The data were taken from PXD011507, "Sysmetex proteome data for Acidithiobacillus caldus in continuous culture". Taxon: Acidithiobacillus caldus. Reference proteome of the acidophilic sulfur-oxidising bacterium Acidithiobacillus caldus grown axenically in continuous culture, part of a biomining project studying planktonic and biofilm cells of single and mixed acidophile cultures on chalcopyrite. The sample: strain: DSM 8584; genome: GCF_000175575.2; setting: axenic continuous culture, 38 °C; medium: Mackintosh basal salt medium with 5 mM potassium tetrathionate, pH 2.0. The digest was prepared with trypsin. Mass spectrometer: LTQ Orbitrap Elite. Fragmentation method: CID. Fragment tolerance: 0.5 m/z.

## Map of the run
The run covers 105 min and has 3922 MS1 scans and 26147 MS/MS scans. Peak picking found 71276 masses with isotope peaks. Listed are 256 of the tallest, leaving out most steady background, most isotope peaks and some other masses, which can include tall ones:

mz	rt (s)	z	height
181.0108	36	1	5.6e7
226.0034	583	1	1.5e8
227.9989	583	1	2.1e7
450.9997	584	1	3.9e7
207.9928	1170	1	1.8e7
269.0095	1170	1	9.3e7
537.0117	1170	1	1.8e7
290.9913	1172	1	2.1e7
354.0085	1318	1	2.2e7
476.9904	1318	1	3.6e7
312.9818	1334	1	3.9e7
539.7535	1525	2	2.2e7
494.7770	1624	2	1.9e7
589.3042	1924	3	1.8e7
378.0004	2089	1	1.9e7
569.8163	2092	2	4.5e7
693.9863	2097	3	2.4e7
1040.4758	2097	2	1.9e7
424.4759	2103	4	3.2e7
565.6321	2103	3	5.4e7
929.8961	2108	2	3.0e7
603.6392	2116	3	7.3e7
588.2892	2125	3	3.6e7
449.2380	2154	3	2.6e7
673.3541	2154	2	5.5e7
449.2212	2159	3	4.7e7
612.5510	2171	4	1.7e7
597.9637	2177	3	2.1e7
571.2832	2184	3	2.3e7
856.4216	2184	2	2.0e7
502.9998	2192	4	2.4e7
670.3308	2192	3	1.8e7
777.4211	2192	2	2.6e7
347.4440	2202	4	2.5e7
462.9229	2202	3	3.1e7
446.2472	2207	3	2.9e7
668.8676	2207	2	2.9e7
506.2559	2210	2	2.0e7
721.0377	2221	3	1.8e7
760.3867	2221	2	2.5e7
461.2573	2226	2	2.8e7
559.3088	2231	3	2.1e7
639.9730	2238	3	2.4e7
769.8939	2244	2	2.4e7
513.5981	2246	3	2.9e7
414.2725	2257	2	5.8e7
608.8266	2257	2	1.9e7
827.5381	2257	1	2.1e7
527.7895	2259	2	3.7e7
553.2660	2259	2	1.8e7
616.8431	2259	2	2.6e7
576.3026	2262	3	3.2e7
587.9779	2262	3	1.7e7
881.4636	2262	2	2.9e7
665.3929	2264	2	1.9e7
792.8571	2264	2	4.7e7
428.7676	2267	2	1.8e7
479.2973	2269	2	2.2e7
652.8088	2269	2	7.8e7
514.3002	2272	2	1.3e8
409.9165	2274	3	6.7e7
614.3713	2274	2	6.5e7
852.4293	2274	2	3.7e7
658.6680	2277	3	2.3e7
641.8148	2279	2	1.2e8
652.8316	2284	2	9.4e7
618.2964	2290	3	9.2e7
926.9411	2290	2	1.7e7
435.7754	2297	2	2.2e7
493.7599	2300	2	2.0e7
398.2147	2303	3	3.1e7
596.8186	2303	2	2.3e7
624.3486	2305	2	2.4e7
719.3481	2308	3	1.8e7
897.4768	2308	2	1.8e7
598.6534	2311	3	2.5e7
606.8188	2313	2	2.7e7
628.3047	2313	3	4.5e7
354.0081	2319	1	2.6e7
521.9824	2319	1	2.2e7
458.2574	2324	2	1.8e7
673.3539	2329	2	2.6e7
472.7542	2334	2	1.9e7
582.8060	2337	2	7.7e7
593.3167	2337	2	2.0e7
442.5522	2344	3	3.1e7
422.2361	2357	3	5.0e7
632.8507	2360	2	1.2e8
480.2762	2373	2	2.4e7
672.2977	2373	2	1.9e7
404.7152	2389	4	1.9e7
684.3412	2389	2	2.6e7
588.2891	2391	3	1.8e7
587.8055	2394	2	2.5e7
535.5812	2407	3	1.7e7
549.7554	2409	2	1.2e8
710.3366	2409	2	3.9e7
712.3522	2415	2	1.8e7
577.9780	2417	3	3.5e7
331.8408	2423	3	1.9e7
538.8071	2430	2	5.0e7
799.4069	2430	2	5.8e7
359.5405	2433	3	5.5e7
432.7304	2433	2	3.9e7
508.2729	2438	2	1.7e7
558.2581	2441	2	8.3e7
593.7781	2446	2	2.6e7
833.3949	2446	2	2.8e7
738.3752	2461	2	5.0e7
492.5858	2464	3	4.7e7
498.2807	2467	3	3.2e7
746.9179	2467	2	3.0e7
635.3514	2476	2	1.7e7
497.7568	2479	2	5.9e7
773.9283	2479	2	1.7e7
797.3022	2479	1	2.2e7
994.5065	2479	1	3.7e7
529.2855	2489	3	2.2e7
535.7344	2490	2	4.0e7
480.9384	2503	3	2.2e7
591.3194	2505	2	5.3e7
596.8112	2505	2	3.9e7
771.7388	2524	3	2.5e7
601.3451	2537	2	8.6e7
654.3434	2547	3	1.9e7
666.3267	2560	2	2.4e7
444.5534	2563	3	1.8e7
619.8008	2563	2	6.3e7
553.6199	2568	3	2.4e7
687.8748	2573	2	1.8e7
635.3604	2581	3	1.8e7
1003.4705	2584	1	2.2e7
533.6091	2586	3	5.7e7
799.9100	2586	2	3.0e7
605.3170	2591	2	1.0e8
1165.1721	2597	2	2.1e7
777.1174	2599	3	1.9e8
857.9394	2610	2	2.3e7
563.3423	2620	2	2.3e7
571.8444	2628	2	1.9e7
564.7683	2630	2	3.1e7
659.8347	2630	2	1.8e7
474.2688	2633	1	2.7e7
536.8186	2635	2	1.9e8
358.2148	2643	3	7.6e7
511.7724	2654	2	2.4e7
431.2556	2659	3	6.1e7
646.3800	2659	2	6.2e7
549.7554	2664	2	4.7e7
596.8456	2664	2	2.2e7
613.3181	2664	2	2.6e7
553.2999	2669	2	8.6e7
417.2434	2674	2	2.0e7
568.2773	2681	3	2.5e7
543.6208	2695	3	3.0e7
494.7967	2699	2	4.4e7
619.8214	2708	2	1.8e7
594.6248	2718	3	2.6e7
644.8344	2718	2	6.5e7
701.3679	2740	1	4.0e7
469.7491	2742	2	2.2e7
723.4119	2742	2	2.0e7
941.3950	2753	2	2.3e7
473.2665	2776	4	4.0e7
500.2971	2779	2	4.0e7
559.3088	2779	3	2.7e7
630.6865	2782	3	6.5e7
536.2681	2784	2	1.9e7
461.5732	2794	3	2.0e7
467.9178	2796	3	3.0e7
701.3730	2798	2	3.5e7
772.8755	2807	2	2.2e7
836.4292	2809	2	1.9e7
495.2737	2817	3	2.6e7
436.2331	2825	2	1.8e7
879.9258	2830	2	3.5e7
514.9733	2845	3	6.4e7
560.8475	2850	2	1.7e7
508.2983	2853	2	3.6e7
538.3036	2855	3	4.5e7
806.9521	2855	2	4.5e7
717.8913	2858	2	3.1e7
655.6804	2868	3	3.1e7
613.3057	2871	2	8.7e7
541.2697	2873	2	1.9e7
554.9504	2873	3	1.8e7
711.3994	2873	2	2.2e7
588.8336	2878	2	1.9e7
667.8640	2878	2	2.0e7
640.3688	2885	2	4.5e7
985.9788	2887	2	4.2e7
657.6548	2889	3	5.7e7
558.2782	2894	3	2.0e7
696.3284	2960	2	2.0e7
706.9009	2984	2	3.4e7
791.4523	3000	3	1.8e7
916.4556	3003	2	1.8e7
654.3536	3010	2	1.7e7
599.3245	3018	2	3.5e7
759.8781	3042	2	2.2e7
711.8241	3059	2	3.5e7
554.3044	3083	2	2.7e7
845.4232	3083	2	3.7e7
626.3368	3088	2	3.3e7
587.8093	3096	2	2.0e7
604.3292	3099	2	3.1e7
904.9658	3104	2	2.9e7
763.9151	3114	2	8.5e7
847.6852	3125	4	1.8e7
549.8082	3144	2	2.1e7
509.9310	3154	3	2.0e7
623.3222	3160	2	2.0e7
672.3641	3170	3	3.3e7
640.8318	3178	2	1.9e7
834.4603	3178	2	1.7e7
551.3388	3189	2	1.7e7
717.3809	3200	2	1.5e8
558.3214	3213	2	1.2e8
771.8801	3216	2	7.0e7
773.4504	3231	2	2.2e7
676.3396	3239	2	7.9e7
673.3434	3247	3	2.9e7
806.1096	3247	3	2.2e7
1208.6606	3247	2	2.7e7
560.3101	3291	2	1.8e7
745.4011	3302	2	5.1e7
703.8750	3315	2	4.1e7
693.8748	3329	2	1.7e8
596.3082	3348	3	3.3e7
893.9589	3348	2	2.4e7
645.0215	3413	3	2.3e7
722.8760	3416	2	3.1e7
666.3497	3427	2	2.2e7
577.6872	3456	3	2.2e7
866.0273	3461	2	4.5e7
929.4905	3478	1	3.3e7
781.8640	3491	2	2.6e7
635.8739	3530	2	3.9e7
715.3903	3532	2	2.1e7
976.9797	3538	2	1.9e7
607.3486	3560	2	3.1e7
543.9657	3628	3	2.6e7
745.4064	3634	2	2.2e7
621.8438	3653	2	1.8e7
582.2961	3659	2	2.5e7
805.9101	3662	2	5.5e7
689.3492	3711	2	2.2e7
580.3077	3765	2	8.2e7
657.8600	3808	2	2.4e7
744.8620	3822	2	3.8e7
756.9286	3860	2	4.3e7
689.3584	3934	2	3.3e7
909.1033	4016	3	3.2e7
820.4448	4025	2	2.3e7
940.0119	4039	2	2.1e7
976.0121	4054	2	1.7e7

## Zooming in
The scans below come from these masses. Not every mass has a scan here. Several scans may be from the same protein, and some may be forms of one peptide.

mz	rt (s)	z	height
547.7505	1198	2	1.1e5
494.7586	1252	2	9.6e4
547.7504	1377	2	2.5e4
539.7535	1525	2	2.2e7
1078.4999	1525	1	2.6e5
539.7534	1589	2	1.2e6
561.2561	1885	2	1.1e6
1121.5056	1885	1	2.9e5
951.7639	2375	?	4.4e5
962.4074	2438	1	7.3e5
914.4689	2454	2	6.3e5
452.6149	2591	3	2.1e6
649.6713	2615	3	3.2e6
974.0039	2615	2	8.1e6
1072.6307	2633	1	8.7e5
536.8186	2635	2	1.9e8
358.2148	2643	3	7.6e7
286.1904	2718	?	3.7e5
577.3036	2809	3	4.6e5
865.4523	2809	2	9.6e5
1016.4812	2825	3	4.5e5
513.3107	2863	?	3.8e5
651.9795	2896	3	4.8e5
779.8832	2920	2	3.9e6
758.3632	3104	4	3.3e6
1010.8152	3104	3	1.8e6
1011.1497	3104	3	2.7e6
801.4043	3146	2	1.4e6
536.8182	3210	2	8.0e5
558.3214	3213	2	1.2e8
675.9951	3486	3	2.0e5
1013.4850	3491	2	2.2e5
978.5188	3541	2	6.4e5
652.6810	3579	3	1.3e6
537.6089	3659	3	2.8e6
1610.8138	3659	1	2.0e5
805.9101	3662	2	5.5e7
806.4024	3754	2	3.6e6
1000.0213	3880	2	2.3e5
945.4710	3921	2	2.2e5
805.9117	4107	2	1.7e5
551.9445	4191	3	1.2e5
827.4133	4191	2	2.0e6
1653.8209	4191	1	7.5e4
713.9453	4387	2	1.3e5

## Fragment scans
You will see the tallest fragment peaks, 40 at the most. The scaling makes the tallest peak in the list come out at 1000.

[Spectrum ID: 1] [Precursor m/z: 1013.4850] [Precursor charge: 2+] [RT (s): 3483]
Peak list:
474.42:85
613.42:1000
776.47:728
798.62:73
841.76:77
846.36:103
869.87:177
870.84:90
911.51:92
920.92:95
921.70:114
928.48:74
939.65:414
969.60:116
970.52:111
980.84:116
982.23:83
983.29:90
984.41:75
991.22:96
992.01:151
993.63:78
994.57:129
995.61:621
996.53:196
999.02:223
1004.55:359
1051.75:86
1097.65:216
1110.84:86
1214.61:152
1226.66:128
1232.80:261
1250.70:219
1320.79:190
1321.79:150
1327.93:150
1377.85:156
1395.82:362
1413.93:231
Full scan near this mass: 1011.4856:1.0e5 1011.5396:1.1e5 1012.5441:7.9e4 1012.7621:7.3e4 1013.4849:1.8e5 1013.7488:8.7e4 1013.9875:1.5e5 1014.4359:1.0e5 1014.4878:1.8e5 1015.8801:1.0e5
Explained peaks: y5 (613.42), y6 (776.47), y7 (939.65), y9 (1097.65), y10 (1226.66), b11 (1250.70), y8-NH3 (993.63), b8-H2O (911.51), b12-H2O (1395.82), p-H2O++ (1004.55)
Suggested sequence: SSIYTFTESAYYPINNR
Estimated confidence: 0.99
Other contenders: none found
Source protein: Transporter (BAE27_08720, A0A1E7YM12)

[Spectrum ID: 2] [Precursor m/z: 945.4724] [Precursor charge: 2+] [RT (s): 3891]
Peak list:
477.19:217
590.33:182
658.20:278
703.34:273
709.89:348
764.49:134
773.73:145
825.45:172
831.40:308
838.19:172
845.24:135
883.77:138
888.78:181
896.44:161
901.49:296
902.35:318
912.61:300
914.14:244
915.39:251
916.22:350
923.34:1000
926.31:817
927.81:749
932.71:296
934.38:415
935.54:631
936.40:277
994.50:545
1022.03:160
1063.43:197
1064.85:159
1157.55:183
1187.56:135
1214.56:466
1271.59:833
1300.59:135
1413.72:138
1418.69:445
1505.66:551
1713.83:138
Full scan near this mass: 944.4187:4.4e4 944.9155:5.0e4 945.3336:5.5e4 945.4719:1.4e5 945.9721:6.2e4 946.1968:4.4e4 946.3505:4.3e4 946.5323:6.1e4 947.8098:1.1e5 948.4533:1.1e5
Explained peaks: y4 (477.19), y5 (590.33), y6 (703.34), y7 (831.40), y8 (994.50), y9 (1157.55), y10 (1214.56), y11 (1271.59), y12 (1418.69), y12++ (709.89), y13 (1505.66), y16++ (888.78), b9 (896.44), b11 (1187.56), b12 (1300.59), b13 (1413.72), b7-H2O (658.20)
Suggested sequence: LGDVSFGGYYQLLNESK
Estimated confidence: 0.99
Other contenders: none found
Source protein: Transporter (BAE27_08720, A0A1E7YM12)

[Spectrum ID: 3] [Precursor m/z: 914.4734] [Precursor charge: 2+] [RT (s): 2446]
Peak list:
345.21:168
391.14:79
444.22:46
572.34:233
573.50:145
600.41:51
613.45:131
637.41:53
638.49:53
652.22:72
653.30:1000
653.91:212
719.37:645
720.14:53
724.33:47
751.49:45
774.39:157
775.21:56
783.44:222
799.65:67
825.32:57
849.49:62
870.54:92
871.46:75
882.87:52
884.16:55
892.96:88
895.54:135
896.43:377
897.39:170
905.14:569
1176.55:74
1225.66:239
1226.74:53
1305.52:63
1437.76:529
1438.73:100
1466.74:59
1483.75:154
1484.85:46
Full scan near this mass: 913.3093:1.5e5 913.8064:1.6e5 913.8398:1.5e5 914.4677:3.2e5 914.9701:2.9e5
Explained peaks: y3 (345.21), y4 (444.22), y5 (572.34), y7 (799.65), y11 (1225.66), y11++ (613.45), y13 (1437.76), y13++ (719.37), y14++ (783.44), b3 (391.14), b13 (1483.75), y14-H2O++ (774.39), b13-NH3 (1466.74), p-H2O++ (905.14), y11 isotope (1226.74), y13 isotope (1438.73), b13 isotope (1484.85)
Suggested sequence: VYQPDPNNTNLQVPTK
Estimated confidence: 0.90
Other contenders: none found
Source protein: Transporter (BAE27_08720, A0A1E7YM12)

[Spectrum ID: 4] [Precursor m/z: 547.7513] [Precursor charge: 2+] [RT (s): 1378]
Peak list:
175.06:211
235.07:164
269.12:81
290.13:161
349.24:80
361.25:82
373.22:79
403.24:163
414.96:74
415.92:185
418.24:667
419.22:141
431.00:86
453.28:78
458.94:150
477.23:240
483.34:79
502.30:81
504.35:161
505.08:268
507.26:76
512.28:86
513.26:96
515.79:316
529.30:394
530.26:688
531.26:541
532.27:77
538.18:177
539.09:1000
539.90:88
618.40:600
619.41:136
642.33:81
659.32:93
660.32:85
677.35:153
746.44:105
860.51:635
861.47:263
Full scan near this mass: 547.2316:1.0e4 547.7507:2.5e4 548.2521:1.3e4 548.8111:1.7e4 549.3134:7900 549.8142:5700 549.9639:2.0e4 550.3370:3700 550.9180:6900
Explained peaks: y1 (175.06), y2 (290.13), y3 (361.25), y4 (418.24), y6 (618.40), y7 (746.44), y8 (860.51), y8++ (431.00), y9++ (504.35), b2 (235.07), b3 (349.24), b4 (477.23), b6 (677.35), b6-H2O (659.32), p-H2O++ (539.09), y4 isotope (419.22), y6 isotope (619.41), y8 isotope (861.47)
Suggested sequence: SM(ox)NQSLGADR
Estimated confidence: 0.99
Other contenders: none found
Source protein: Porin (BAE27_08655, A0A1E7YM41)

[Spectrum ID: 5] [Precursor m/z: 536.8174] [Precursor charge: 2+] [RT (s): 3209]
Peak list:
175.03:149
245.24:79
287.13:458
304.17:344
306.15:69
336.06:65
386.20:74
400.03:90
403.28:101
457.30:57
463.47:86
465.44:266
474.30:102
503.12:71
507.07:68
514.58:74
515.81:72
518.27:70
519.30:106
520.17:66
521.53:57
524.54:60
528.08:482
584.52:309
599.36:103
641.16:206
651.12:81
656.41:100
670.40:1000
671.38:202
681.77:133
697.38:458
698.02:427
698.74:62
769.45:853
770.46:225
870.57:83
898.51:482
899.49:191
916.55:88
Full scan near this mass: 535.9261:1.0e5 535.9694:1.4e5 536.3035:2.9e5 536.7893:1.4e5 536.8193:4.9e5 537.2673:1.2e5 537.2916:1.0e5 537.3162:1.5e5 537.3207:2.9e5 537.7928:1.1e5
Explained peaks: y1 (175.03), y4 (474.30), y6 (670.40), y7 (769.45), y8++ (463.47), b3 (403.28), b5 (599.36), b6 (656.41), b8 (898.51), y4-NH3 (457.30), b3-NH3 (386.20), b2-NH3 or y5++ (287.13), y2 or b2 (304.17), p-H2O++ (528.08), y6 isotope (671.38), y7 isotope (770.46), b8 isotope (899.49)
Suggested sequence: FRVPVGLER
Estimated confidence: 0.99
Other contenders: none found
Source protein: Porin (BAE27_08655, A0A1E7YM41)

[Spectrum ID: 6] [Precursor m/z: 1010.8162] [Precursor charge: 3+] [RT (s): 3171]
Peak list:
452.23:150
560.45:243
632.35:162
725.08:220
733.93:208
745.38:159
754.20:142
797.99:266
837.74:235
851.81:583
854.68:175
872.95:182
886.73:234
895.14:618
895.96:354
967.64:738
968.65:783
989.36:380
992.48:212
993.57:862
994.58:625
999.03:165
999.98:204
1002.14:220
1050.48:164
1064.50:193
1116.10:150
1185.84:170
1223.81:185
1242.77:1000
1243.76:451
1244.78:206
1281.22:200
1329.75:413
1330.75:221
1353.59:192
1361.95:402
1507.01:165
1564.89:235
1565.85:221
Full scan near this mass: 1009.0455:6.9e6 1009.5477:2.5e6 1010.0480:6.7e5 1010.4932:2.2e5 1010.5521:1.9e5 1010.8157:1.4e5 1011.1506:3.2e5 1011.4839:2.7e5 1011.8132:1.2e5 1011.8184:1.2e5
Explained peaks: y11 (1242.77), y12 (1329.75), y13++ (733.93), y20++ (1064.50), b16 (1564.89), b17++ (851.81), b18++ (895.14), b21++ (1050.48), y23++ or b24-H2O++ (1185.84), y11 isotope (1243.76), y12 isotope (1330.75), b16 isotope (1565.85)
Suggested sequence: SMNQSLGADRSAGAAFHSPNVMGTGIYYK
Estimated confidence: 0.90
Other contenders: none found
Source protein: Porin (BAE27_08655, A0A1E7YM41)

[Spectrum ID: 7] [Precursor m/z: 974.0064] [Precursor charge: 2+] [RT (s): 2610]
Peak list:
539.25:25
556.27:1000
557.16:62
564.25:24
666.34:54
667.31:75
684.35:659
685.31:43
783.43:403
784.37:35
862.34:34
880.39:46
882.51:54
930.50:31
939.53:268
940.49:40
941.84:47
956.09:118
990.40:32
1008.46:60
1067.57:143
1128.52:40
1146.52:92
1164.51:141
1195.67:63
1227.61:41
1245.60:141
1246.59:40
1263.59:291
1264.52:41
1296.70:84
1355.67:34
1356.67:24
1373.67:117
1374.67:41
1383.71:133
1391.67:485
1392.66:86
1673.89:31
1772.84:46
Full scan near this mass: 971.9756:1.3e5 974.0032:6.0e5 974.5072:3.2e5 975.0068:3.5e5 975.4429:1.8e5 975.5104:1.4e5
Explained peaks: y5 (556.27), y6 (684.35), y7 (783.43), y8 (882.51), y9 (939.53), y10 (1067.57), y11 (1195.67), y12 (1296.70), y13 (1383.71), b5 (564.25), b8 (880.39), b9 (1008.46), b11 (1164.51), b12 (1263.59), b13 (1391.67), b16 (1673.89), b17 (1772.84), y5-NH3 (539.25), y6-H2O (666.34), y6-NH3 (667.31), b8-H2O (862.34), b9-H2O (990.40), b11-H2O (1146.52), b12-H2O (1245.60), b13-H2O (1373.67), y5 isotope (557.16), y6 isotope (685.31), y7 isotope (784.37), y9 isotope (940.49), b12 isotope (1264.52), b13 isotope (1392.66)
Suggested sequence: TFSDISTQQGVVQPGQVR
Estimated confidence: 0.99
Other contenders: none found
Source protein: Transporter (BAE27_08720, A0A1E7YM12)

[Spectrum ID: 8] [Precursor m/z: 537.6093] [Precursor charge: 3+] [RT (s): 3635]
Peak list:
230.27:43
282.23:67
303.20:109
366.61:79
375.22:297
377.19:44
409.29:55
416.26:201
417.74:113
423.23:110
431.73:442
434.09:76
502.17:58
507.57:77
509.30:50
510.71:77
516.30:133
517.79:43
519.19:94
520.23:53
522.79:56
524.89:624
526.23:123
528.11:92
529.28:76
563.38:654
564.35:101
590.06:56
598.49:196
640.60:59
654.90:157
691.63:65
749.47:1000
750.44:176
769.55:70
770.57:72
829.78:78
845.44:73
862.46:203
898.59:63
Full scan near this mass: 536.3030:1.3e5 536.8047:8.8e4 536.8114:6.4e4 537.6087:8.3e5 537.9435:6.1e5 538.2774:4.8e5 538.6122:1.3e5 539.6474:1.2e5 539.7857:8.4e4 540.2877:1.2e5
Explained peaks: y2 (303.20), y3 (416.26), y4 (563.38), y4++ (282.23), y5 (749.47), y11++ (691.63), b2 (230.27), b3 (377.19), b9++ (524.89), b10++ (598.49), b11++ (654.90), b7++ or y5++ (375.22), b8++ or y6++ (431.73), b8 or y6 (862.46), y4 isotope (564.35), y5 isotope (750.44)
Suggested sequence: TQFSGNNLWFIQR
Estimated confidence: 0.99
Other contenders: none found
Source protein: Porin (BAE27_08655, A0A1E7YM41)

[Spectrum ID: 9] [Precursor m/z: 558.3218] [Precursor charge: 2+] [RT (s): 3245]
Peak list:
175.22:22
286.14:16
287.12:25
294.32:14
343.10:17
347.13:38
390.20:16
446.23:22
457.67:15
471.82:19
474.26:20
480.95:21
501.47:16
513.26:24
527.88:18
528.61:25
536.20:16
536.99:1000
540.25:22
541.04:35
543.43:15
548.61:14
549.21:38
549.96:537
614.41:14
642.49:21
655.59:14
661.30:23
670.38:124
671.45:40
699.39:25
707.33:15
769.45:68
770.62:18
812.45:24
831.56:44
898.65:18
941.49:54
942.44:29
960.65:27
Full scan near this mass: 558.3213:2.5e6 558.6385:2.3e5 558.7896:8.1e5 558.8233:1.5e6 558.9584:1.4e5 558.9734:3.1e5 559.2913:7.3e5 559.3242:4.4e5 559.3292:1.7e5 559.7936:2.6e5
Compared with scan 5, the neutral mass is about 43.01 Da heavier. Recurring here: scan 5's y1, y4, y6 and y7. Shifted by that mass: scan 5's b3 to 446.23, b5 to 642.49, b6 to 699.39, b8 to 941.49.
Explained peaks: y1 (175.22), y4 (474.26), y6 (670.38), y7 (769.45), b2 (347.13), b3 (446.23), b5 (642.49), b6 (699.39), b7 (812.45), b8 (941.49), p-H2O++ (549.21), y7 isotope (770.62), b8 isotope (942.44)
Suggested sequence: (carb)-FRVPVGLER
Estimated confidence: 0.80
Other contenders: none found
Source protein: Porin (BAE27_08655, A0A1E7YM41), if the peptide is right

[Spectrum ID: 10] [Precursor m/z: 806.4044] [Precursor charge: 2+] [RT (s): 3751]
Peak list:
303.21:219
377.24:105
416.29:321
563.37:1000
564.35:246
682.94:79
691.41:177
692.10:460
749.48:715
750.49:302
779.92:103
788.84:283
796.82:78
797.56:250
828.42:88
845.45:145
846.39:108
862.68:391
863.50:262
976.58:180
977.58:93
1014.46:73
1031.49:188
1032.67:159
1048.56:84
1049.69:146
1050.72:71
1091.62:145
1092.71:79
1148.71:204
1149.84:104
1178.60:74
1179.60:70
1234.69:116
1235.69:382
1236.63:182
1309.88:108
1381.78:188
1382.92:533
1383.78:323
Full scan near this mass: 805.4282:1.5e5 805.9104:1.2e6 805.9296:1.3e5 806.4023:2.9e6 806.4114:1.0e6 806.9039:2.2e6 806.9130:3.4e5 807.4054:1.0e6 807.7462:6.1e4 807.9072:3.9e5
Relative to scan 8, this peptide measures about 0.99 Da heavier. The peaks in common include that scan's b3, y2, y3, y4, y5 and y11++.
Explained peaks: y2 (303.21), y3 (416.29), y4 (563.37), y5 (749.48), y6 (862.68), y7 (976.58), y8 (1091.62), y9 (1148.71), y10 (1235.69), y11 (1382.92), y11++ (692.10), b3 (377.24), b8 (863.50), b9 (1049.69), y11-H2O++ (682.94), b8-H2O (845.45), b9-H2O (1031.49), b10-H2O (1178.60), p-H2O++ (797.56), y4 isotope (564.35), y5 isotope (750.49), y7 isotope (977.58), b9 isotope (1050.72), y8 isotope (1092.71), y9 isotope (1149.84), y10 isotope (1236.63), y11 isotope (1383.78)
Suggested sequence: TQFSGN(deam)NLWFIQR
Estimated confidence: 0.50
Other contenders: TQFSGNN(deam)LWFIQR (0.45)
Source protein: Porin (BAE27_08655, A0A1E7YM41)

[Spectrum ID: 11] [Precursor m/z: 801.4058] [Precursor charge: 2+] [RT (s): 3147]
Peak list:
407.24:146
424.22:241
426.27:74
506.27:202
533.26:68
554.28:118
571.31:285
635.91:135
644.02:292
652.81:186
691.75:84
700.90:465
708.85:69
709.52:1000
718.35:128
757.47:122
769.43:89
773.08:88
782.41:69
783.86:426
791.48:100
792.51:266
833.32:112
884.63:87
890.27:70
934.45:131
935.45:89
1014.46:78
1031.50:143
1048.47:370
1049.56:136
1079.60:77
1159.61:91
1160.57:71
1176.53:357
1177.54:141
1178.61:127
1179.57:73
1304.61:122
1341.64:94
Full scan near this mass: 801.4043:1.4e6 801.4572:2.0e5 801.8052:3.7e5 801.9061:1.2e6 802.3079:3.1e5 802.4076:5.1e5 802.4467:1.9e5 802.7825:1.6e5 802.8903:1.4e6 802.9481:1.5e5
Explained peaks: y3 (424.22), y4 (571.31), y5 (718.35), y6 (833.32), y7 (934.45), y8 (1048.47), y9 (1176.53), y10 (1304.61), y10++ (652.81), y11++ (709.52), b4 (426.27), b7 (769.43), b9 (1031.50), b10 (1178.61), b11 (1341.64), y3-NH3 (407.24), y10-H2O++ (644.02), b9-NH3 (1014.46), b5 or y4-NH3 (554.28), p-H2O++ (792.51), y7 isotope (935.45), y8 isotope (1049.56), y9 isotope (1177.54), b10 isotope (1179.57)
Suggested sequence: AILQQNTDFFYNK
Estimated confidence: 0.99
Other contenders: none found
Source protein: Transporter (BAE27_08720, A0A1E7YM12)

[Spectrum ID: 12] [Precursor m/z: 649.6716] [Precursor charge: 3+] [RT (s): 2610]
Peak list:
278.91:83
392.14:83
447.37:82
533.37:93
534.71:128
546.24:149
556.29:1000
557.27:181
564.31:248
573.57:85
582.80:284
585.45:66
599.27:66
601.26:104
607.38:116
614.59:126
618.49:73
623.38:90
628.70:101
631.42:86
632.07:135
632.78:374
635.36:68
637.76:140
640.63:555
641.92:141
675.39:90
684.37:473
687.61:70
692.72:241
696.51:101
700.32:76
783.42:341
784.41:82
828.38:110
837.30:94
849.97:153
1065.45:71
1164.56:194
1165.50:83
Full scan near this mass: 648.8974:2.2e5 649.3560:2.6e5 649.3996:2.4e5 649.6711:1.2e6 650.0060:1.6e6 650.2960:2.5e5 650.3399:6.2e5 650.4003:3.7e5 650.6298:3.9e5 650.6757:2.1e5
Same neutral mass as scan 7, at another charge and at about the same time. The peaks in common include scan 7's b5, b11, y5, y6 and y7.
Explained peaks: y5 (556.29), y5++ (278.91), y6 (684.37), y7 (783.42), y7++ (392.14), y10++ (534.71), y13++ (692.72), y16++ (849.97), b5 (564.31), b10 (1065.45), b10++ (533.37), b11 (1164.56), b11++ (582.80), b12++ (632.78), b13++ (696.51), b16++ (837.30), b5-H2O (546.24), b13-H2O++ (687.61), b16-H2O++ (828.38), b12-H2O++ or a6 (623.38), y5 isotope (557.27), y7 isotope (784.41), b11 isotope (1165.50)
Suggested sequence: TFSDISTQQGVVQPGQVR
Estimated confidence: 0.90
Other contenders: none found
Source protein: Transporter (BAE27_08720, A0A1E7YM12)

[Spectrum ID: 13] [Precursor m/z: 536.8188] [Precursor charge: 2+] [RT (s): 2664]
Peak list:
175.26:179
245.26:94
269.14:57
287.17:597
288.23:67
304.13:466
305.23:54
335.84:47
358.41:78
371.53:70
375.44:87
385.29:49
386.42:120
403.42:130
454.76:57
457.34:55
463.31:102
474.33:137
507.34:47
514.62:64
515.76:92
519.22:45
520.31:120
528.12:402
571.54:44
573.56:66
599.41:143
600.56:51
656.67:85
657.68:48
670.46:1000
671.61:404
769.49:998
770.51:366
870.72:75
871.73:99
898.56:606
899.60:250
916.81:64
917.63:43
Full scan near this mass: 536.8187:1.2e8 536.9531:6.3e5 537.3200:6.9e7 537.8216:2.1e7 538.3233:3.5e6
Same precursor as scan 5, but 9 min earlier. Recurring here: scan 5's b3, b5, b8, y1, y4, y6, y7 and y8++.
Explained peaks: y1 (175.26), y4 (474.33), y6 (670.46), y6++ (335.84), y7 (769.49), y8++ (463.31), b3 (403.42), b5 (599.41), b8 (898.56), y4-NH3 (457.34), a3 (375.44), y2 or b2 (304.13), p-H2O++ (528.12), b5 isotope (600.56), y6 isotope (671.61), y7 isotope (770.51), b8 isotope (899.60)
Suggested sequence: FRVPVGLER
Estimated confidence: 0.99
Other contenders: none found
Source protein: Porin (BAE27_08655, A0A1E7YM41)

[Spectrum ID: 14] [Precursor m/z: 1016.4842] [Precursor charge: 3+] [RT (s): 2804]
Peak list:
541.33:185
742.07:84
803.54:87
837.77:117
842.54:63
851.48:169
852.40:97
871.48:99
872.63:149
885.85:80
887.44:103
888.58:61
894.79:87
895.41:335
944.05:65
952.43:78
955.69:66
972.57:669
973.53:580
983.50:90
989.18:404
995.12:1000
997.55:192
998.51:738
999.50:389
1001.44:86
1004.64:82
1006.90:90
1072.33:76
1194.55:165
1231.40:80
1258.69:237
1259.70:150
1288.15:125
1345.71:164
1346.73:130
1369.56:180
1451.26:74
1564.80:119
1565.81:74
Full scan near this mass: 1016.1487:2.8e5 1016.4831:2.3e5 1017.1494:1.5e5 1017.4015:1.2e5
Explained peaks: b16 (1564.80), b18++ (894.79), b20++ (1001.44), b26++ (1288.15), b27++ (1369.56), b28++ (1451.26), b13-NH3 (1258.69), b18-H2O++ (885.85), b17++ or y15++ (851.48), b16 isotope (1565.81)
Suggested sequence: SMNQSLGADRSAGAAFHSPDVM(ox)GTGIYYK
Estimated confidence: 0.80
Other contenders: SMNQSLGADRSAGAAFHSPNVM(ox)GTGIYYK selected as M+1 (0.05)
Source protein: Porin (BAE27_08655, A0A1E7YM41) (or a close relative), if the peptide is right

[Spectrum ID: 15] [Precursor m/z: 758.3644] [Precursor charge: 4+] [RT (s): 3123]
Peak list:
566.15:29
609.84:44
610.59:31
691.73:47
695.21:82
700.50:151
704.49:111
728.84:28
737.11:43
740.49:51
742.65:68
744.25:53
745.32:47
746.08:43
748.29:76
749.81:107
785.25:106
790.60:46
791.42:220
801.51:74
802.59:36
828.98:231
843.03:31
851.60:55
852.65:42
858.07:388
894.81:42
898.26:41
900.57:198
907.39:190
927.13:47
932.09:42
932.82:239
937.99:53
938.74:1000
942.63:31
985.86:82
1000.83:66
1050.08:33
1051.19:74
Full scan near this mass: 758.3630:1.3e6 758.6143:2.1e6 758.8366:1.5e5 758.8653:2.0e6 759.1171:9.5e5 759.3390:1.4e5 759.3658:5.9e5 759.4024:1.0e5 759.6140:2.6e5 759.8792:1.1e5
Explained peaks: y7 (801.51), y17++ (907.39), y18++ (942.63), y19++ (985.86), y26+++ (900.57), b21++ (1050.08), y7 isotope (802.59)
Suggested sequence: SMNQSLGADRSAGAAFHSPNVMGTGIYYK
Estimated confidence: 0.99
Other contenders: none found
Source protein: Porin (BAE27_08655, A0A1E7YM41)

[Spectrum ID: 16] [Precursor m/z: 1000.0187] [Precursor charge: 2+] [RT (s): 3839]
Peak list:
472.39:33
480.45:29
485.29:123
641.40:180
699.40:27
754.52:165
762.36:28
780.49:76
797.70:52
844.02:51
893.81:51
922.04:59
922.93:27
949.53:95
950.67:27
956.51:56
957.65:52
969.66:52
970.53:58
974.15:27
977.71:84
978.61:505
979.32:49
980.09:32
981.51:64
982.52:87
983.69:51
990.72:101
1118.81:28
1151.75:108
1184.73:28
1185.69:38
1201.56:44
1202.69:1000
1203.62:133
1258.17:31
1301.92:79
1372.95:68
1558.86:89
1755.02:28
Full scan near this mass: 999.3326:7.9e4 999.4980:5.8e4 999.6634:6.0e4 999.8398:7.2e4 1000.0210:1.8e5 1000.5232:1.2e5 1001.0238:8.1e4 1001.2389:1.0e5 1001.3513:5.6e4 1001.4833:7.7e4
Explained peaks: y5 (699.40), y7 (949.53), y10 (1202.69), y11 (1301.92), y12 (1372.95), y14 (1558.86), y15++ (844.02), y16++ (893.81), y17++ (922.04), b8 (797.70), y10-H2O (1184.73), y10-NH3 (1185.69), b5-H2O (480.45), b8-NH3 (780.49), p-H2O++ (990.72), y7 isotope (950.67), y10 isotope (1203.62)
Suggested sequence: (carb)-LGVKGEAVPGVSYNFQYK
Estimated confidence: 0.85
Other contenders: none found
Source protein: Porin (BAE27_08655, A0A1E7YM41)

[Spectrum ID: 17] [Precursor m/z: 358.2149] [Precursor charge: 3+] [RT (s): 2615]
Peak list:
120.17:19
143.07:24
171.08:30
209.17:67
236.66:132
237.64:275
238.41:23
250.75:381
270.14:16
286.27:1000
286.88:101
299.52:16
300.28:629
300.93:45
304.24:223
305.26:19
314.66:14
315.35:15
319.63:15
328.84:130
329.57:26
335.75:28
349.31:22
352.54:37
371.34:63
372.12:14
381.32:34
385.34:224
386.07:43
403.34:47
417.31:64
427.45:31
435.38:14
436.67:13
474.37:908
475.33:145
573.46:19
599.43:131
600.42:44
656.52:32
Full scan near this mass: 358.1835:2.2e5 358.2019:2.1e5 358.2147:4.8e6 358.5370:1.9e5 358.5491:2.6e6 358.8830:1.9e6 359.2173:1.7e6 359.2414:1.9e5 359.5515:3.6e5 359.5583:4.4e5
Same neutral mass as scan 13, in a different charge state. The peaks in common include scan 13's b3, b5, y4 and y6++.
Explained peaks: y3 (417.31), y3++ (209.17), y4 (474.37), y4++ (237.64), y6++ (335.75), b3 (403.34), b4++ (250.75), b5 (599.43), b5++ (300.28), b6 (656.52), b6++ (328.84), b2-H2O or y2-H2O (286.27), y2 or b2 (304.24), y4 isotope (475.33), b5 isotope (600.42)
Suggested sequence: FRVPVGLER
Estimated confidence: 0.99
Other contenders: none found
Source protein: Porin (BAE27_08655, A0A1E7YM41)

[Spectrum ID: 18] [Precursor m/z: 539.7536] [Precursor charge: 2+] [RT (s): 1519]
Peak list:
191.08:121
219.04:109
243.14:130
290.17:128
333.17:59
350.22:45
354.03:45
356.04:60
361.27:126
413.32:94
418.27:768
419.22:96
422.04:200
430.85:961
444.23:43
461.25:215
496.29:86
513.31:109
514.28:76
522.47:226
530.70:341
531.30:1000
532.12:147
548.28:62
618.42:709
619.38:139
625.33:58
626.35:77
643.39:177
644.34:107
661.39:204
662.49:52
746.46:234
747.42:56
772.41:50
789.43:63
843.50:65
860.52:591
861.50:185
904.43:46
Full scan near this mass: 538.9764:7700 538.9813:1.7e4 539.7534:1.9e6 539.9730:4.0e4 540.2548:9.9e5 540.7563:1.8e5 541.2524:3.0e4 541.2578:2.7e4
Relative to scan 4, the neutral mass is about 16.00 Da lighter. Recurring here: that scan's y2, y3, y4, y6, y7, y8 and y8++. Shifted by that mass, divided by the ion's charge: that scan's b2 to 219.04, b3 to 333.17, b4 to 461.25, b6 to 661.39, y9++ to 496.29.
Explained peaks: y2 (290.17), y3 (361.27), y4 (418.27), y6 (618.42), y7 (746.46), y8 (860.52), y8++ (430.85), y9++ (496.29), b2 (219.04), b3 (333.17), b4 (461.25), b5 (548.28), b6 (661.39), b8 (789.43), b9 (904.43), y5-H2O (513.31), y8-NH3 (843.50), b4-NH3 (444.23), b6-H2O (643.39), b8-NH3 (772.41), a2 (191.08), p-H2O++ (530.70), y4 isotope (419.22), y6 isotope (619.38), b6 isotope (662.49), y7 isotope (747.42), y8 isotope (861.50)
Suggested sequence: SMNQSLGADR
Estimated confidence: 0.99
Other contenders: none found
Source protein: Porin (BAE27_08655, A0A1E7YM41)

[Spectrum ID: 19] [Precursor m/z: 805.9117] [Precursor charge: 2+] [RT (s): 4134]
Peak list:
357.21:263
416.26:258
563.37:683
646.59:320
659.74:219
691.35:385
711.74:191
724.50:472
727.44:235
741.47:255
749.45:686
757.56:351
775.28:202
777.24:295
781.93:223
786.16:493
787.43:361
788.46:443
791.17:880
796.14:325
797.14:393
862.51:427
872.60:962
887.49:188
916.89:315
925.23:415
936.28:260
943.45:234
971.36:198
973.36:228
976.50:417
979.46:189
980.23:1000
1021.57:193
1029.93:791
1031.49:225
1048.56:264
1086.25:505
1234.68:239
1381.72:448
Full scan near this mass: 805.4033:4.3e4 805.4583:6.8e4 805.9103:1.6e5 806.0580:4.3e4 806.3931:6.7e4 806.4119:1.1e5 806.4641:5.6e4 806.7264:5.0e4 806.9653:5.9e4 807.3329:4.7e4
Same neutral mass as scan 8, at another charge, but 8 min later. The peaks in common include scan 8's y3, y4, y5 and y11++.
Explained peaks: y3 (416.26), y4 (563.37), y5 (749.45), y6 (862.51), y7 (976.50), y10 (1234.68), y11 (1381.72), y11++ (691.35), b9 (1048.56), b9-NH3 (1031.49), p-H2O++ (797.14)
Suggested sequence: TQFSGNNLWFIQR
Estimated confidence: 0.99
Other contenders: none found
Source protein: Porin (BAE27_08655, A0A1E7YM41)

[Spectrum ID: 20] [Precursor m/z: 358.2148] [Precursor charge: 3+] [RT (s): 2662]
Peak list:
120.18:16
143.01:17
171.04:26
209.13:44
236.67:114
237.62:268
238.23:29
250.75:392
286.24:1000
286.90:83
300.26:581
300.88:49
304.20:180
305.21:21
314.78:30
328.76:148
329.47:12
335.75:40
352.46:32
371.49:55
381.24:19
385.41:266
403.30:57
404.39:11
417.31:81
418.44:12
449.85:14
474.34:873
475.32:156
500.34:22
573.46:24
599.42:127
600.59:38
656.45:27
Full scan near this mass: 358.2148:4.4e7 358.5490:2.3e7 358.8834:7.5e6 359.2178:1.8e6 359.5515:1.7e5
Same precursor as scan 17. Shared peaks include that scan's b5++, b6, b6++, y3, y3++, y4, y4++ and y6++.
Explained peaks: y3 (417.31), y3++ (209.13), y4 (474.34), y4++ (237.62), y5 (573.46), y6++ (335.75), b3 (403.30), b4 (500.34), b4++ (250.75), b5 (599.42), b5++ (300.26), b6 (656.45), b6++ (328.76), b2-H2O or y2-H2O (286.24), y2 or b2 (304.20), y7++ or b7++ (385.41), p-H2O+++ (352.46), b3 isotope (404.39), y3 isotope (418.44), y4 isotope (475.32), b5 isotope (600.59)
Suggested sequence: FRVPVGLER
Estimated confidence: 0.99
Other contenders: none found
Source protein: Porin (BAE27_08655, A0A1E7YM41)

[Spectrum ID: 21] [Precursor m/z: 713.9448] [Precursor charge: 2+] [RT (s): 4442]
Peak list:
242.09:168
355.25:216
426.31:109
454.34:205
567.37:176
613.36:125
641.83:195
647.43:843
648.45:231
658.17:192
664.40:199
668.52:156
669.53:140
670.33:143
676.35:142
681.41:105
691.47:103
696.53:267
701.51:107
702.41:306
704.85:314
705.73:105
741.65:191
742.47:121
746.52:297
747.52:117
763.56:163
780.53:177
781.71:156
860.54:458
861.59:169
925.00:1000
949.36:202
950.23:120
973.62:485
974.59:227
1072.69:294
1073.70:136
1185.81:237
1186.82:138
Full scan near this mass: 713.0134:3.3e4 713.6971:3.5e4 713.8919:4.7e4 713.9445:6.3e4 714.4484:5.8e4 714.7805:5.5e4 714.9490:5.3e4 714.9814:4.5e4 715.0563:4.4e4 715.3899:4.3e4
Explained peaks: y5 (647.43), y6 (746.52), y7 (860.54), y8 (973.62), y9 (1072.69), y10 (1185.81), b2 (242.09), b3 (355.25), b4 (454.34), b5 (567.37), b6 (681.41), b7 (780.53), b6-NH3 (664.40), b7-NH3 (763.56), a4 (426.31), p-H2O++ (704.85), y5 isotope (648.45), y6 isotope (747.52), y7 isotope (861.59), y8 isotope (974.59), y9 isotope (1073.70), y10 isotope (1186.82)
Suggested sequence: LQLVLNVPIVYR
Estimated confidence: 0.99
Other contenders: none found
Source protein: Transporter (BAE27_08720, A0A1E7YM12)

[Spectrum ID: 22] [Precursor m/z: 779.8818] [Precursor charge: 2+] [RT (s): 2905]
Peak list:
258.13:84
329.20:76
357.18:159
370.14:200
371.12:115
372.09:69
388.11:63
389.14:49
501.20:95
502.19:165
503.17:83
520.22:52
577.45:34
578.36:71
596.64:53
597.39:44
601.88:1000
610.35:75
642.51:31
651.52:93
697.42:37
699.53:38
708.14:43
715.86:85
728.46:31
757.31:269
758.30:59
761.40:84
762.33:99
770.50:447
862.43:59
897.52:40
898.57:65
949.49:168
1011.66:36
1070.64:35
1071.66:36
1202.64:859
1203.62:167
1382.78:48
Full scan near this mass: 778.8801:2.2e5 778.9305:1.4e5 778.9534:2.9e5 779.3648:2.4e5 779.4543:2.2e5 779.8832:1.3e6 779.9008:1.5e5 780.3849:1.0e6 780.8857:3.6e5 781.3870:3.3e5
Against scan 16, this peptide measures about 440.27 Da lighter. Shared peaks include that scan's y5, y7 and y10. Moved by the same mass: scan 16's b8 to 357.18 (b4 here).
Explained peaks: y5 (699.53), y6 (862.43), y7 (949.49), y10 (1202.64), y10++ (601.88), y11++ (651.52), b3 (258.13), b4 (357.18), b7 (610.35), b8 (697.42), y11-H2O++ (642.51), a4 (329.20), p-H2O++ (770.50), y10 isotope (1203.62)
Suggested sequence: GEAVPGVSYNFQYK
Estimated confidence: 0.90
Other contenders: none found
Source protein: Porin (BAE27_08655, A0A1E7YM41)

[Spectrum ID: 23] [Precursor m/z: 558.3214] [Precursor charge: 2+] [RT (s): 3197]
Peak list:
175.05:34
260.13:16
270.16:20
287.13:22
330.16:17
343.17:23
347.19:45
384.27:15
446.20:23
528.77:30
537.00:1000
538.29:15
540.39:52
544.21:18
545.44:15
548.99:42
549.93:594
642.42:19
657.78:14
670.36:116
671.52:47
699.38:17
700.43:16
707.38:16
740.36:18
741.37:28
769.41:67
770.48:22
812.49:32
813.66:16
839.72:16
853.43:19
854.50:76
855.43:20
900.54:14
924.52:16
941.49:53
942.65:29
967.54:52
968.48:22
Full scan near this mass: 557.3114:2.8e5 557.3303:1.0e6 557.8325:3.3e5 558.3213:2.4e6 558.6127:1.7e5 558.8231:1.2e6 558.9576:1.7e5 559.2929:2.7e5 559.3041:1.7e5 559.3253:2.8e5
Relative to scan 13, this peptide measures about 43.01 Da heavier. The peaks in common include scan 13's y1, y6 and y7. Moved by the same mass: scan 13's b3 to 446.20, b8 to 941.49.
Explained peaks: y1 (175.05), y6 (670.36), y7 (769.41), b2 (347.19), b3 (446.20), b6 (699.38), b7 (812.49), b8 (941.49), b2-NH3 (330.16), y6 isotope (671.52), y7 isotope (770.48), b7 isotope (813.66), b8 isotope (942.65)
Suggested sequence: (carb)-FRVPVGLER
Estimated confidence: 0.75
Other contenders: none found
Source protein: Porin (BAE27_08655, A0A1E7YM41), if the peptide is right

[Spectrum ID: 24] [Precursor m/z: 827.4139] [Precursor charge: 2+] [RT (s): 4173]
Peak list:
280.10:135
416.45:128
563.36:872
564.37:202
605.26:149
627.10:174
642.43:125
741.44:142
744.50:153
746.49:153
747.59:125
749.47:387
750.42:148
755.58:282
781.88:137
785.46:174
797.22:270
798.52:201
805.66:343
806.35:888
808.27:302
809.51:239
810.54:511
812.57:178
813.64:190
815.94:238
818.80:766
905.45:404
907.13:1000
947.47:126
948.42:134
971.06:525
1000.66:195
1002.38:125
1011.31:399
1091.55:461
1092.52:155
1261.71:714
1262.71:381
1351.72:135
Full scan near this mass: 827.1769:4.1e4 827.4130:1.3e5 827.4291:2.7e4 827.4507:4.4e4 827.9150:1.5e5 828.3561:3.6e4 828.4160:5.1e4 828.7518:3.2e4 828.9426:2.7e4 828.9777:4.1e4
Relative to scan 19, the neutral mass is about 43.00 Da heavier. The peaks in common include scan 19's y3, y4 and y5. Shifted by that mass: that scan's b9 to 1091.55.
Explained peaks: y3 (416.45), y4 (563.36), y5 (749.47), y12++ (755.58), b8 (905.45), b9 (1091.55), b11 (1351.72), y12-H2O++ (746.49), p-H2O++ (818.80), y5 isotope (750.42), b9 isotope (1092.52)
Suggested sequence: (carb)-TQFSGNNLWFIQR
Estimated confidence: 0.90
Other contenders: none found
Source protein: Porin (BAE27_08655, A0A1E7YM41)

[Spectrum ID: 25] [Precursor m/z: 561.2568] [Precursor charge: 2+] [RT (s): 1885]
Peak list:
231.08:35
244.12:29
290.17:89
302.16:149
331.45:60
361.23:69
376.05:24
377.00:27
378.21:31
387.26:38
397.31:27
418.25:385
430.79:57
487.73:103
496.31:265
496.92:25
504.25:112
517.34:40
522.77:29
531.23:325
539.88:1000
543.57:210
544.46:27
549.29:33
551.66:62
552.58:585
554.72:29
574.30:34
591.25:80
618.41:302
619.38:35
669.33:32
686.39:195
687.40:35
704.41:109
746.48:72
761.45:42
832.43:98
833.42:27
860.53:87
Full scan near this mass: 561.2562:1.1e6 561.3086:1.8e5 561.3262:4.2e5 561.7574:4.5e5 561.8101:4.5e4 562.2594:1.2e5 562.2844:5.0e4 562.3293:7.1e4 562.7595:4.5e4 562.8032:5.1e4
Relative to scan 18, the neutral mass is about 43.01 Da heavier. Shared peaks include scan 18's y2, y3, y4, y6, y7, y8, y8++ and y9++. Shifted by that mass: that scan's b3 to 376.05, b4 to 504.25, b5 to 591.25, b6 to 704.41, b8 to 832.43.
Explained peaks: y2 (290.17), y3 (361.23), y4 (418.25), y5 (531.23), y6 (618.41), y7 (746.48), y8 (860.53), y8++ (430.79), y9++ (496.31), b3 (376.05), b4 (504.25), b5 (591.25), b6 (704.41), b7 (761.45), b8 (832.43), b2-H2O (244.12), b5-NH3 (574.30), b6-H2O (686.39), p-H2O++ (552.58), y6 isotope (619.38), b8 isotope (833.42)
Suggested sequence: (carb)-SMNQSLGADR
Estimated confidence: 0.90
Other contenders: none found
Source protein: Porin (BAE27_08655, A0A1E7YM41)

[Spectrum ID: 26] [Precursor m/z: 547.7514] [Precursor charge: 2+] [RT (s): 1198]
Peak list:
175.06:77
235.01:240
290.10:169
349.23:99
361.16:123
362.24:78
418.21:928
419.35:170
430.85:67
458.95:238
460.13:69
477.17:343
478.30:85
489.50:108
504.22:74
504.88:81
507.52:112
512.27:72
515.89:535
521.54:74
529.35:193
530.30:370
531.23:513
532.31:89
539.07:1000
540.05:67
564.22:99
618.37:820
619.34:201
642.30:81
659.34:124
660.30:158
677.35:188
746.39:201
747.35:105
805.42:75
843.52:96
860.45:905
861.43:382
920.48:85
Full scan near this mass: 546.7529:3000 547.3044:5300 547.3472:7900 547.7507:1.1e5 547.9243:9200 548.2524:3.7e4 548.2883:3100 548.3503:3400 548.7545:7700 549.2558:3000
Same precursor as scan 4, but 3 min earlier. The peaks in common include that scan's y2, y3, y4, y6, y7, y8, y8++ and y9++.
Explained peaks: y1 (175.06), y2 (290.10), y3 (361.16), y4 (418.21), y5 (531.23), y6 (618.37), y7 (746.39), y8 (860.45), y8++ (430.85), y9++ (504.22), b2 (235.01), b3 (349.23), b4 (477.17), b5 (564.22), b6 (677.35), b8 (805.42), b9 (920.48), b6-H2O (659.34), b6-NH3 (660.30), p-H2O++ (539.07), y4 isotope (419.35), b4 isotope (478.30), y5 isotope (532.31), y6 isotope (619.34), y7 isotope (747.35), y8 isotope (861.43)
Suggested sequence: SM(ox)NQSLGADR
Estimated confidence: 0.99
Other contenders: none found
Source protein: Porin (BAE27_08655, A0A1E7YM41)

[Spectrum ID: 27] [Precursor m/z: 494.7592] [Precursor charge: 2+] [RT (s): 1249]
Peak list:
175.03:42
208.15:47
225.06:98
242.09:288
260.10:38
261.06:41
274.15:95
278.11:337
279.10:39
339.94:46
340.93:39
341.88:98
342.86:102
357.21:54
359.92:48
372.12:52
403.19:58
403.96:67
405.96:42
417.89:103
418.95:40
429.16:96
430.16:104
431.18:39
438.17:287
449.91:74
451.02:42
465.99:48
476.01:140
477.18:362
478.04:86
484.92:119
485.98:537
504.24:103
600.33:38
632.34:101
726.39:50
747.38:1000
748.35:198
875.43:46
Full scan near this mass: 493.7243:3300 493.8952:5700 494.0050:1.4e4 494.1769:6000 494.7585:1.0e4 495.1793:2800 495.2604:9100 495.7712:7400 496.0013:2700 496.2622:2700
Explained peaks: y1 (175.03), y2 (274.15), y3 (403.19), y4 (504.24), y5 (632.34), y6 (747.38), y7 (875.43), y7++ (438.17), b2 (242.09), b3 (357.21), y7-H2O++ (429.16), b2-NH3 (225.06), p-H2O++ (485.98), y6 isotope (748.35)
Suggested sequence: IQDQTEVR
Estimated confidence: 0.99
Other contenders: none found
Source protein: Transporter (BAE27_08720, A0A1E7YM12)

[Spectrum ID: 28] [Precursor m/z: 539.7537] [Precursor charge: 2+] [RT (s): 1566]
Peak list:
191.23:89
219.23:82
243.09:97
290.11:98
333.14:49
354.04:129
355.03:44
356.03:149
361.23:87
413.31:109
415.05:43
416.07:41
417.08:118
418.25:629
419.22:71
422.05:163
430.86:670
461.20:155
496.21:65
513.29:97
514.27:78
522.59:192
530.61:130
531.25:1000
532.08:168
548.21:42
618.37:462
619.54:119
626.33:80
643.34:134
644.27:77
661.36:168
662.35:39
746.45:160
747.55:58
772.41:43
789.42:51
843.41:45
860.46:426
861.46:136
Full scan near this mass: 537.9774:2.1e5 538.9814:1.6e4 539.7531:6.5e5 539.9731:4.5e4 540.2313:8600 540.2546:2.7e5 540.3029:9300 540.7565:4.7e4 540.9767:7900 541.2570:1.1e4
Same precursor as scan 18. The peaks in common include that scan's y2, y3, y4, y6, y7, y8, y8++ and y9++.
Explained peaks: y2 (290.11), y3 (361.23), y4 (418.25), y6 (618.37), y7 (746.45), y8 (860.46), y8++ (430.86), y9++ (496.21), b2 (219.23), b3 (333.14), b4 (461.20), b5 (548.21), b6 (661.36), b8 (789.42), y5-H2O (513.29), y8-NH3 (843.41), b6-H2O (643.34), b8-NH3 (772.41), a2 (191.23), p-H2O++ (530.61), y4 isotope (419.22), y6 isotope (619.54), b6 isotope (662.35), y7 isotope (747.55), y8 isotope (861.46)
Suggested sequence: SMNQSLGADR
Estimated confidence: 0.99
Other contenders: none found
Source protein: Porin (BAE27_08655, A0A1E7YM41)

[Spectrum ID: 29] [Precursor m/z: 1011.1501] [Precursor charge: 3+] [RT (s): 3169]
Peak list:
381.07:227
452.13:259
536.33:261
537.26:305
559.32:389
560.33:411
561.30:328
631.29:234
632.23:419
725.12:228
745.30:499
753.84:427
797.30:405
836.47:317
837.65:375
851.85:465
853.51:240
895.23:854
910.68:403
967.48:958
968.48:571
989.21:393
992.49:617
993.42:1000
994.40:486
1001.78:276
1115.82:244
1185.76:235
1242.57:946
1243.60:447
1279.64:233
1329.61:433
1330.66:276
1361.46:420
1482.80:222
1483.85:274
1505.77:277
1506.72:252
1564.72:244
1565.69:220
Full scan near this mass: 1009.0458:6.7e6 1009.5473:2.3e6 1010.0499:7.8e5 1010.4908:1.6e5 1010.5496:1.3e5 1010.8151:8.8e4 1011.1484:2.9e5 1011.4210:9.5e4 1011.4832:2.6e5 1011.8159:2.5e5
Explained peaks: y24++ (1242.57), b16 (1564.72), b17++ (851.85), b18++ (895.23), b22++ (1115.82), b24+++ (797.30), b27++ (1361.46), b16 isotope (1565.69)
Suggested sequence: SMNQSLGADRSAGAAFHSPDVMGTGIYYK
Estimated confidence: 0.50
Other contenders: SMNQSLGADRSAGAAFHSPNVMGTGIYYK selected as M+1 (0.40)
Source protein: Porin (BAE27_08655, A0A1E7YM41) (or a close relative), if the peptide is right

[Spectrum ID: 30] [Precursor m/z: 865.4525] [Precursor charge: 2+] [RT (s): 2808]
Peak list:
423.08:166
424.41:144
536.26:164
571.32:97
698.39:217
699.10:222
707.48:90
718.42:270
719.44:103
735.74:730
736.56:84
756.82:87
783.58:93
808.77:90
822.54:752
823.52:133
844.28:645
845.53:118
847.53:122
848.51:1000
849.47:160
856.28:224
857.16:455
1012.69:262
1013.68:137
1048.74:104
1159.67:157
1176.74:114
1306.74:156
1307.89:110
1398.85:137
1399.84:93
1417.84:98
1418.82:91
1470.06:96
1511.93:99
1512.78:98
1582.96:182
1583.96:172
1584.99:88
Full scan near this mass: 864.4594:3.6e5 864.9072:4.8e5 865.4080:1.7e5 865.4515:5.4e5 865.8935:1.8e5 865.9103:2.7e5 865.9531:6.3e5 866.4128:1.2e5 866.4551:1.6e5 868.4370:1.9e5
Against scan 11, the neutral mass is about 128.09 Da heavier. The peaks in common include scan 11's y3, y4, y5, y8 and y9. Moved by the same mass: that scan's b9 to 1159.67 (b10 here), b10 to 1306.74 (b11 here), b11 to 1470.06 (b12 here).
Explained peaks: y3 (424.41), y4 (571.32), y5 (718.42), y8 (1048.74), y9 (1176.74), y11 (1417.84), b9 (1012.69), b10 (1159.67), b11 (1306.74), b12 (1470.06), b12++ (735.74), y5 isotope (719.44), b9 isotope (1013.68), b11 isotope (1307.89), y11 isotope (1418.82)
Suggested sequence: KAILQQNTDFFYNK
Estimated confidence: 0.99
Other contenders: none found
Source protein: Transporter (BAE27_08720, A0A1E7YM12)

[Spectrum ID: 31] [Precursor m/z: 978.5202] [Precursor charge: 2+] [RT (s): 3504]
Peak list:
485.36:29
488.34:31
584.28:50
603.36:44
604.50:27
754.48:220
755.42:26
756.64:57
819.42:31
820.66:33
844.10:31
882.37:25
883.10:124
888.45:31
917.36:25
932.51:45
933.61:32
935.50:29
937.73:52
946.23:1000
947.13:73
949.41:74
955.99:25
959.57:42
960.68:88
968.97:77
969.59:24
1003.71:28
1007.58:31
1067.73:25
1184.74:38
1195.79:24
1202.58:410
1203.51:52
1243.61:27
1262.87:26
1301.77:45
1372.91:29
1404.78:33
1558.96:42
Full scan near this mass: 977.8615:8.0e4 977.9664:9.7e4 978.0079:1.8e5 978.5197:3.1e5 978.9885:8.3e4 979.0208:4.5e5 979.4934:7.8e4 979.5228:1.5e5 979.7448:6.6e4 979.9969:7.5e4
Relative to scan 16, the neutral mass is about 43.00 Da lighter. The peaks in common include scan 16's y7, y10, y11, y14 and y15++. Shifted by that mass: that scan's b8 to 754.48.
Explained peaks: y7 (949.41), y10 (1202.58), y11 (1301.77), y14 (1558.96), y15++ (844.10), b6 (584.28), b8 (754.48), b11 (1007.58), y7-NH3 (932.51), p-H2O++ (969.59), b8 isotope (755.42), y7-NH3 isotope (933.61), y10 isotope (1203.51)
Suggested sequence: LGVKGEAVPGVSYNFQYK
Estimated confidence: 0.90
Other contenders: none found
Source protein: Porin (BAE27_08655, A0A1E7YM41)

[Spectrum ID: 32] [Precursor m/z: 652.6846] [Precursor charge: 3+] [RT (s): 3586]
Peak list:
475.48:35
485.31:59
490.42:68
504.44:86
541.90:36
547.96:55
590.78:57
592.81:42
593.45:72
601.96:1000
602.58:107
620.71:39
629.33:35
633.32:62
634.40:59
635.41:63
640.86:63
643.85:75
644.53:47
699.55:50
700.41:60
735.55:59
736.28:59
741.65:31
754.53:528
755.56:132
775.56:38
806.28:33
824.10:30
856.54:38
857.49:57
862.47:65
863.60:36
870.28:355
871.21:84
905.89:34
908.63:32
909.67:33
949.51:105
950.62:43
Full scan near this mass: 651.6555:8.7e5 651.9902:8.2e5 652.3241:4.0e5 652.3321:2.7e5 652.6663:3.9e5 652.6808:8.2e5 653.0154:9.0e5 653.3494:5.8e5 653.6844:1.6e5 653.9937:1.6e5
Relative to scan 16, this peptide measures about 42.99 Da lighter. The peaks in common include scan 16's y5 and y7. Moved by the same mass: scan 16's b8 to 754.53.
Explained peaks: y5 (699.55), y6 (862.47), y7 (949.51), y10++ (601.96), b8 (754.53), b10 (908.63), b11++ (504.44), b8 isotope (755.56), y6 isotope (863.60), y7 isotope (950.62)
Suggested sequence: LGVKGEAVPGVSYNFQYK
Estimated confidence: 0.90
Other contenders: none found
Source protein: Porin (BAE27_08655, A0A1E7YM41)

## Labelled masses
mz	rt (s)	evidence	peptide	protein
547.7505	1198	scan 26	SM(ox)NQSLGADR	Porin (A0A1E7YM41)
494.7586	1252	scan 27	IQDQTEVR	Transporter (A0A1E7YM12)
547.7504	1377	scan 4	SM(ox)NQSLGADR	Porin (A0A1E7YM41)
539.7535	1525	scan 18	SMNQSLGADR	Porin (A0A1E7YM41)
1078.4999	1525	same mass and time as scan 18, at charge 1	SMNQSLGADR	Porin (A0A1E7YM41)
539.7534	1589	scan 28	SMNQSLGADR	Porin (A0A1E7YM41)
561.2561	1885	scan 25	(carb)-SMNQSLGADR	Porin (A0A1E7YM41)
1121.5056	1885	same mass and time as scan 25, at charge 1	(carb)-SMNQSLGADR	Porin (A0A1E7YM41)
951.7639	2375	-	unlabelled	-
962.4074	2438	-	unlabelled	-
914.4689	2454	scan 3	VYQPDPNNTNLQVPTK	Transporter (A0A1E7YM12)
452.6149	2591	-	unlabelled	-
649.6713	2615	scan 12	TFSDISTQQGVVQPGQVR	Transporter (A0A1E7YM12)
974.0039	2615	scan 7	TFSDISTQQGVVQPGQVR	Transporter (A0A1E7YM12)
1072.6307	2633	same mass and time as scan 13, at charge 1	FRVPVGLER	Porin (A0A1E7YM41)
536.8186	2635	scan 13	FRVPVGLER	Porin (A0A1E7YM41)
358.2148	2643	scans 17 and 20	FRVPVGLER	Porin (A0A1E7YM41)
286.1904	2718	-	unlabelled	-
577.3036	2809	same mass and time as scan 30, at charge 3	KAILQQNTDFFYNK	Transporter (A0A1E7YM12)
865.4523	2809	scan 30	KAILQQNTDFFYNK	Transporter (A0A1E7YM12)
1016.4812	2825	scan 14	SMNQSLGADRSAGAAFHSPDVM(ox)GTGIYYK (uncertain)	Porin (A0A1E7YM41) (or a close relative), if the peptide is right
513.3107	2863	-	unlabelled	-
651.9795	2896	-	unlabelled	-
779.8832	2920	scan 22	GEAVPGVSYNFQYK	Porin (A0A1E7YM41)
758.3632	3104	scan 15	SMNQSLGADRSAGAAFHSPNVMGTGIYYK	Porin (A0A1E7YM41)
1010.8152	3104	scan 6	SMNQSLGADRSAGAAFHSPNVMGTGIYYK	Porin (A0A1E7YM41)
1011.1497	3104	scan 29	SMNQSLGADRSAGAAFHSPDVMGTGIYYK (uncertain)	Porin (A0A1E7YM41) (or a close relative), if the peptide is right
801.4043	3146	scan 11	AILQQNTDFFYNK	Transporter (A0A1E7YM12)
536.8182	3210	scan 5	FRVPVGLER	Porin (A0A1E7YM41)
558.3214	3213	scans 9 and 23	(carb)-FRVPVGLER (uncertain)	Porin (A0A1E7YM41), if the peptide is right
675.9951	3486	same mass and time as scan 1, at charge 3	SSIYTFTESAYYPINNR	Transporter (A0A1E7YM12)
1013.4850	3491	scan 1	SSIYTFTESAYYPINNR	Transporter (A0A1E7YM12)
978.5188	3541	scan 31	LGVKGEAVPGVSYNFQYK	Porin (A0A1E7YM41)
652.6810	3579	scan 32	LGVKGEAVPGVSYNFQYK	Porin (A0A1E7YM41)
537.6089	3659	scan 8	TQFSGNNLWFIQR	Porin (A0A1E7YM41)
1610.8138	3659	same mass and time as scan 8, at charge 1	TQFSGNNLWFIQR	Porin (A0A1E7YM41)
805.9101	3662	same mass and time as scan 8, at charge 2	TQFSGNNLWFIQR	Porin (A0A1E7YM41)
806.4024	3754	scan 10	TQFSGN(deam)NLWFIQR (site uncertain)	Porin (A0A1E7YM41)
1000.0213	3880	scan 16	(carb)-LGVKGEAVPGVSYNFQYK	Porin (A0A1E7YM41)
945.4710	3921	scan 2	LGDVSFGGYYQLLNESK	Transporter (A0A1E7YM12)
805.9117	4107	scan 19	TQFSGNNLWFIQR	Porin (A0A1E7YM41)
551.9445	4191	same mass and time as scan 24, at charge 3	(carb)-TQFSGNNLWFIQR	Porin (A0A1E7YM41)
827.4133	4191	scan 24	(carb)-TQFSGNNLWFIQR	Porin (A0A1E7YM41)
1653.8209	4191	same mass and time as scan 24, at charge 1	(carb)-TQFSGNNLWFIQR	Porin (A0A1E7YM41)
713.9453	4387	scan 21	LQLVLNVPIVYR	Transporter (A0A1E7YM12)

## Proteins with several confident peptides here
- Scans 1, 2, 3, 7, 11, 12, 21, 27 and 30: 8 peptides of Transporter (BAE27_08720, A0A1E7YM12). These scans cover residues 42-55, 95-123, 151-167, 191-206, 244-261 and 290-297 of its 355 residues.
- Scans 4, 5, 6, 8, 10, 13, 15, 16, 17, 18, 19, 20, 22, 24, 25, 26, 28, 31 and 32: 6 peptides of Porin (BAE27_08655, A0A1E7YM41). These scans cover residues 63-80 and 127-177 of its 411 residues. Scans 9, 14, 23 and 29 may belong here too.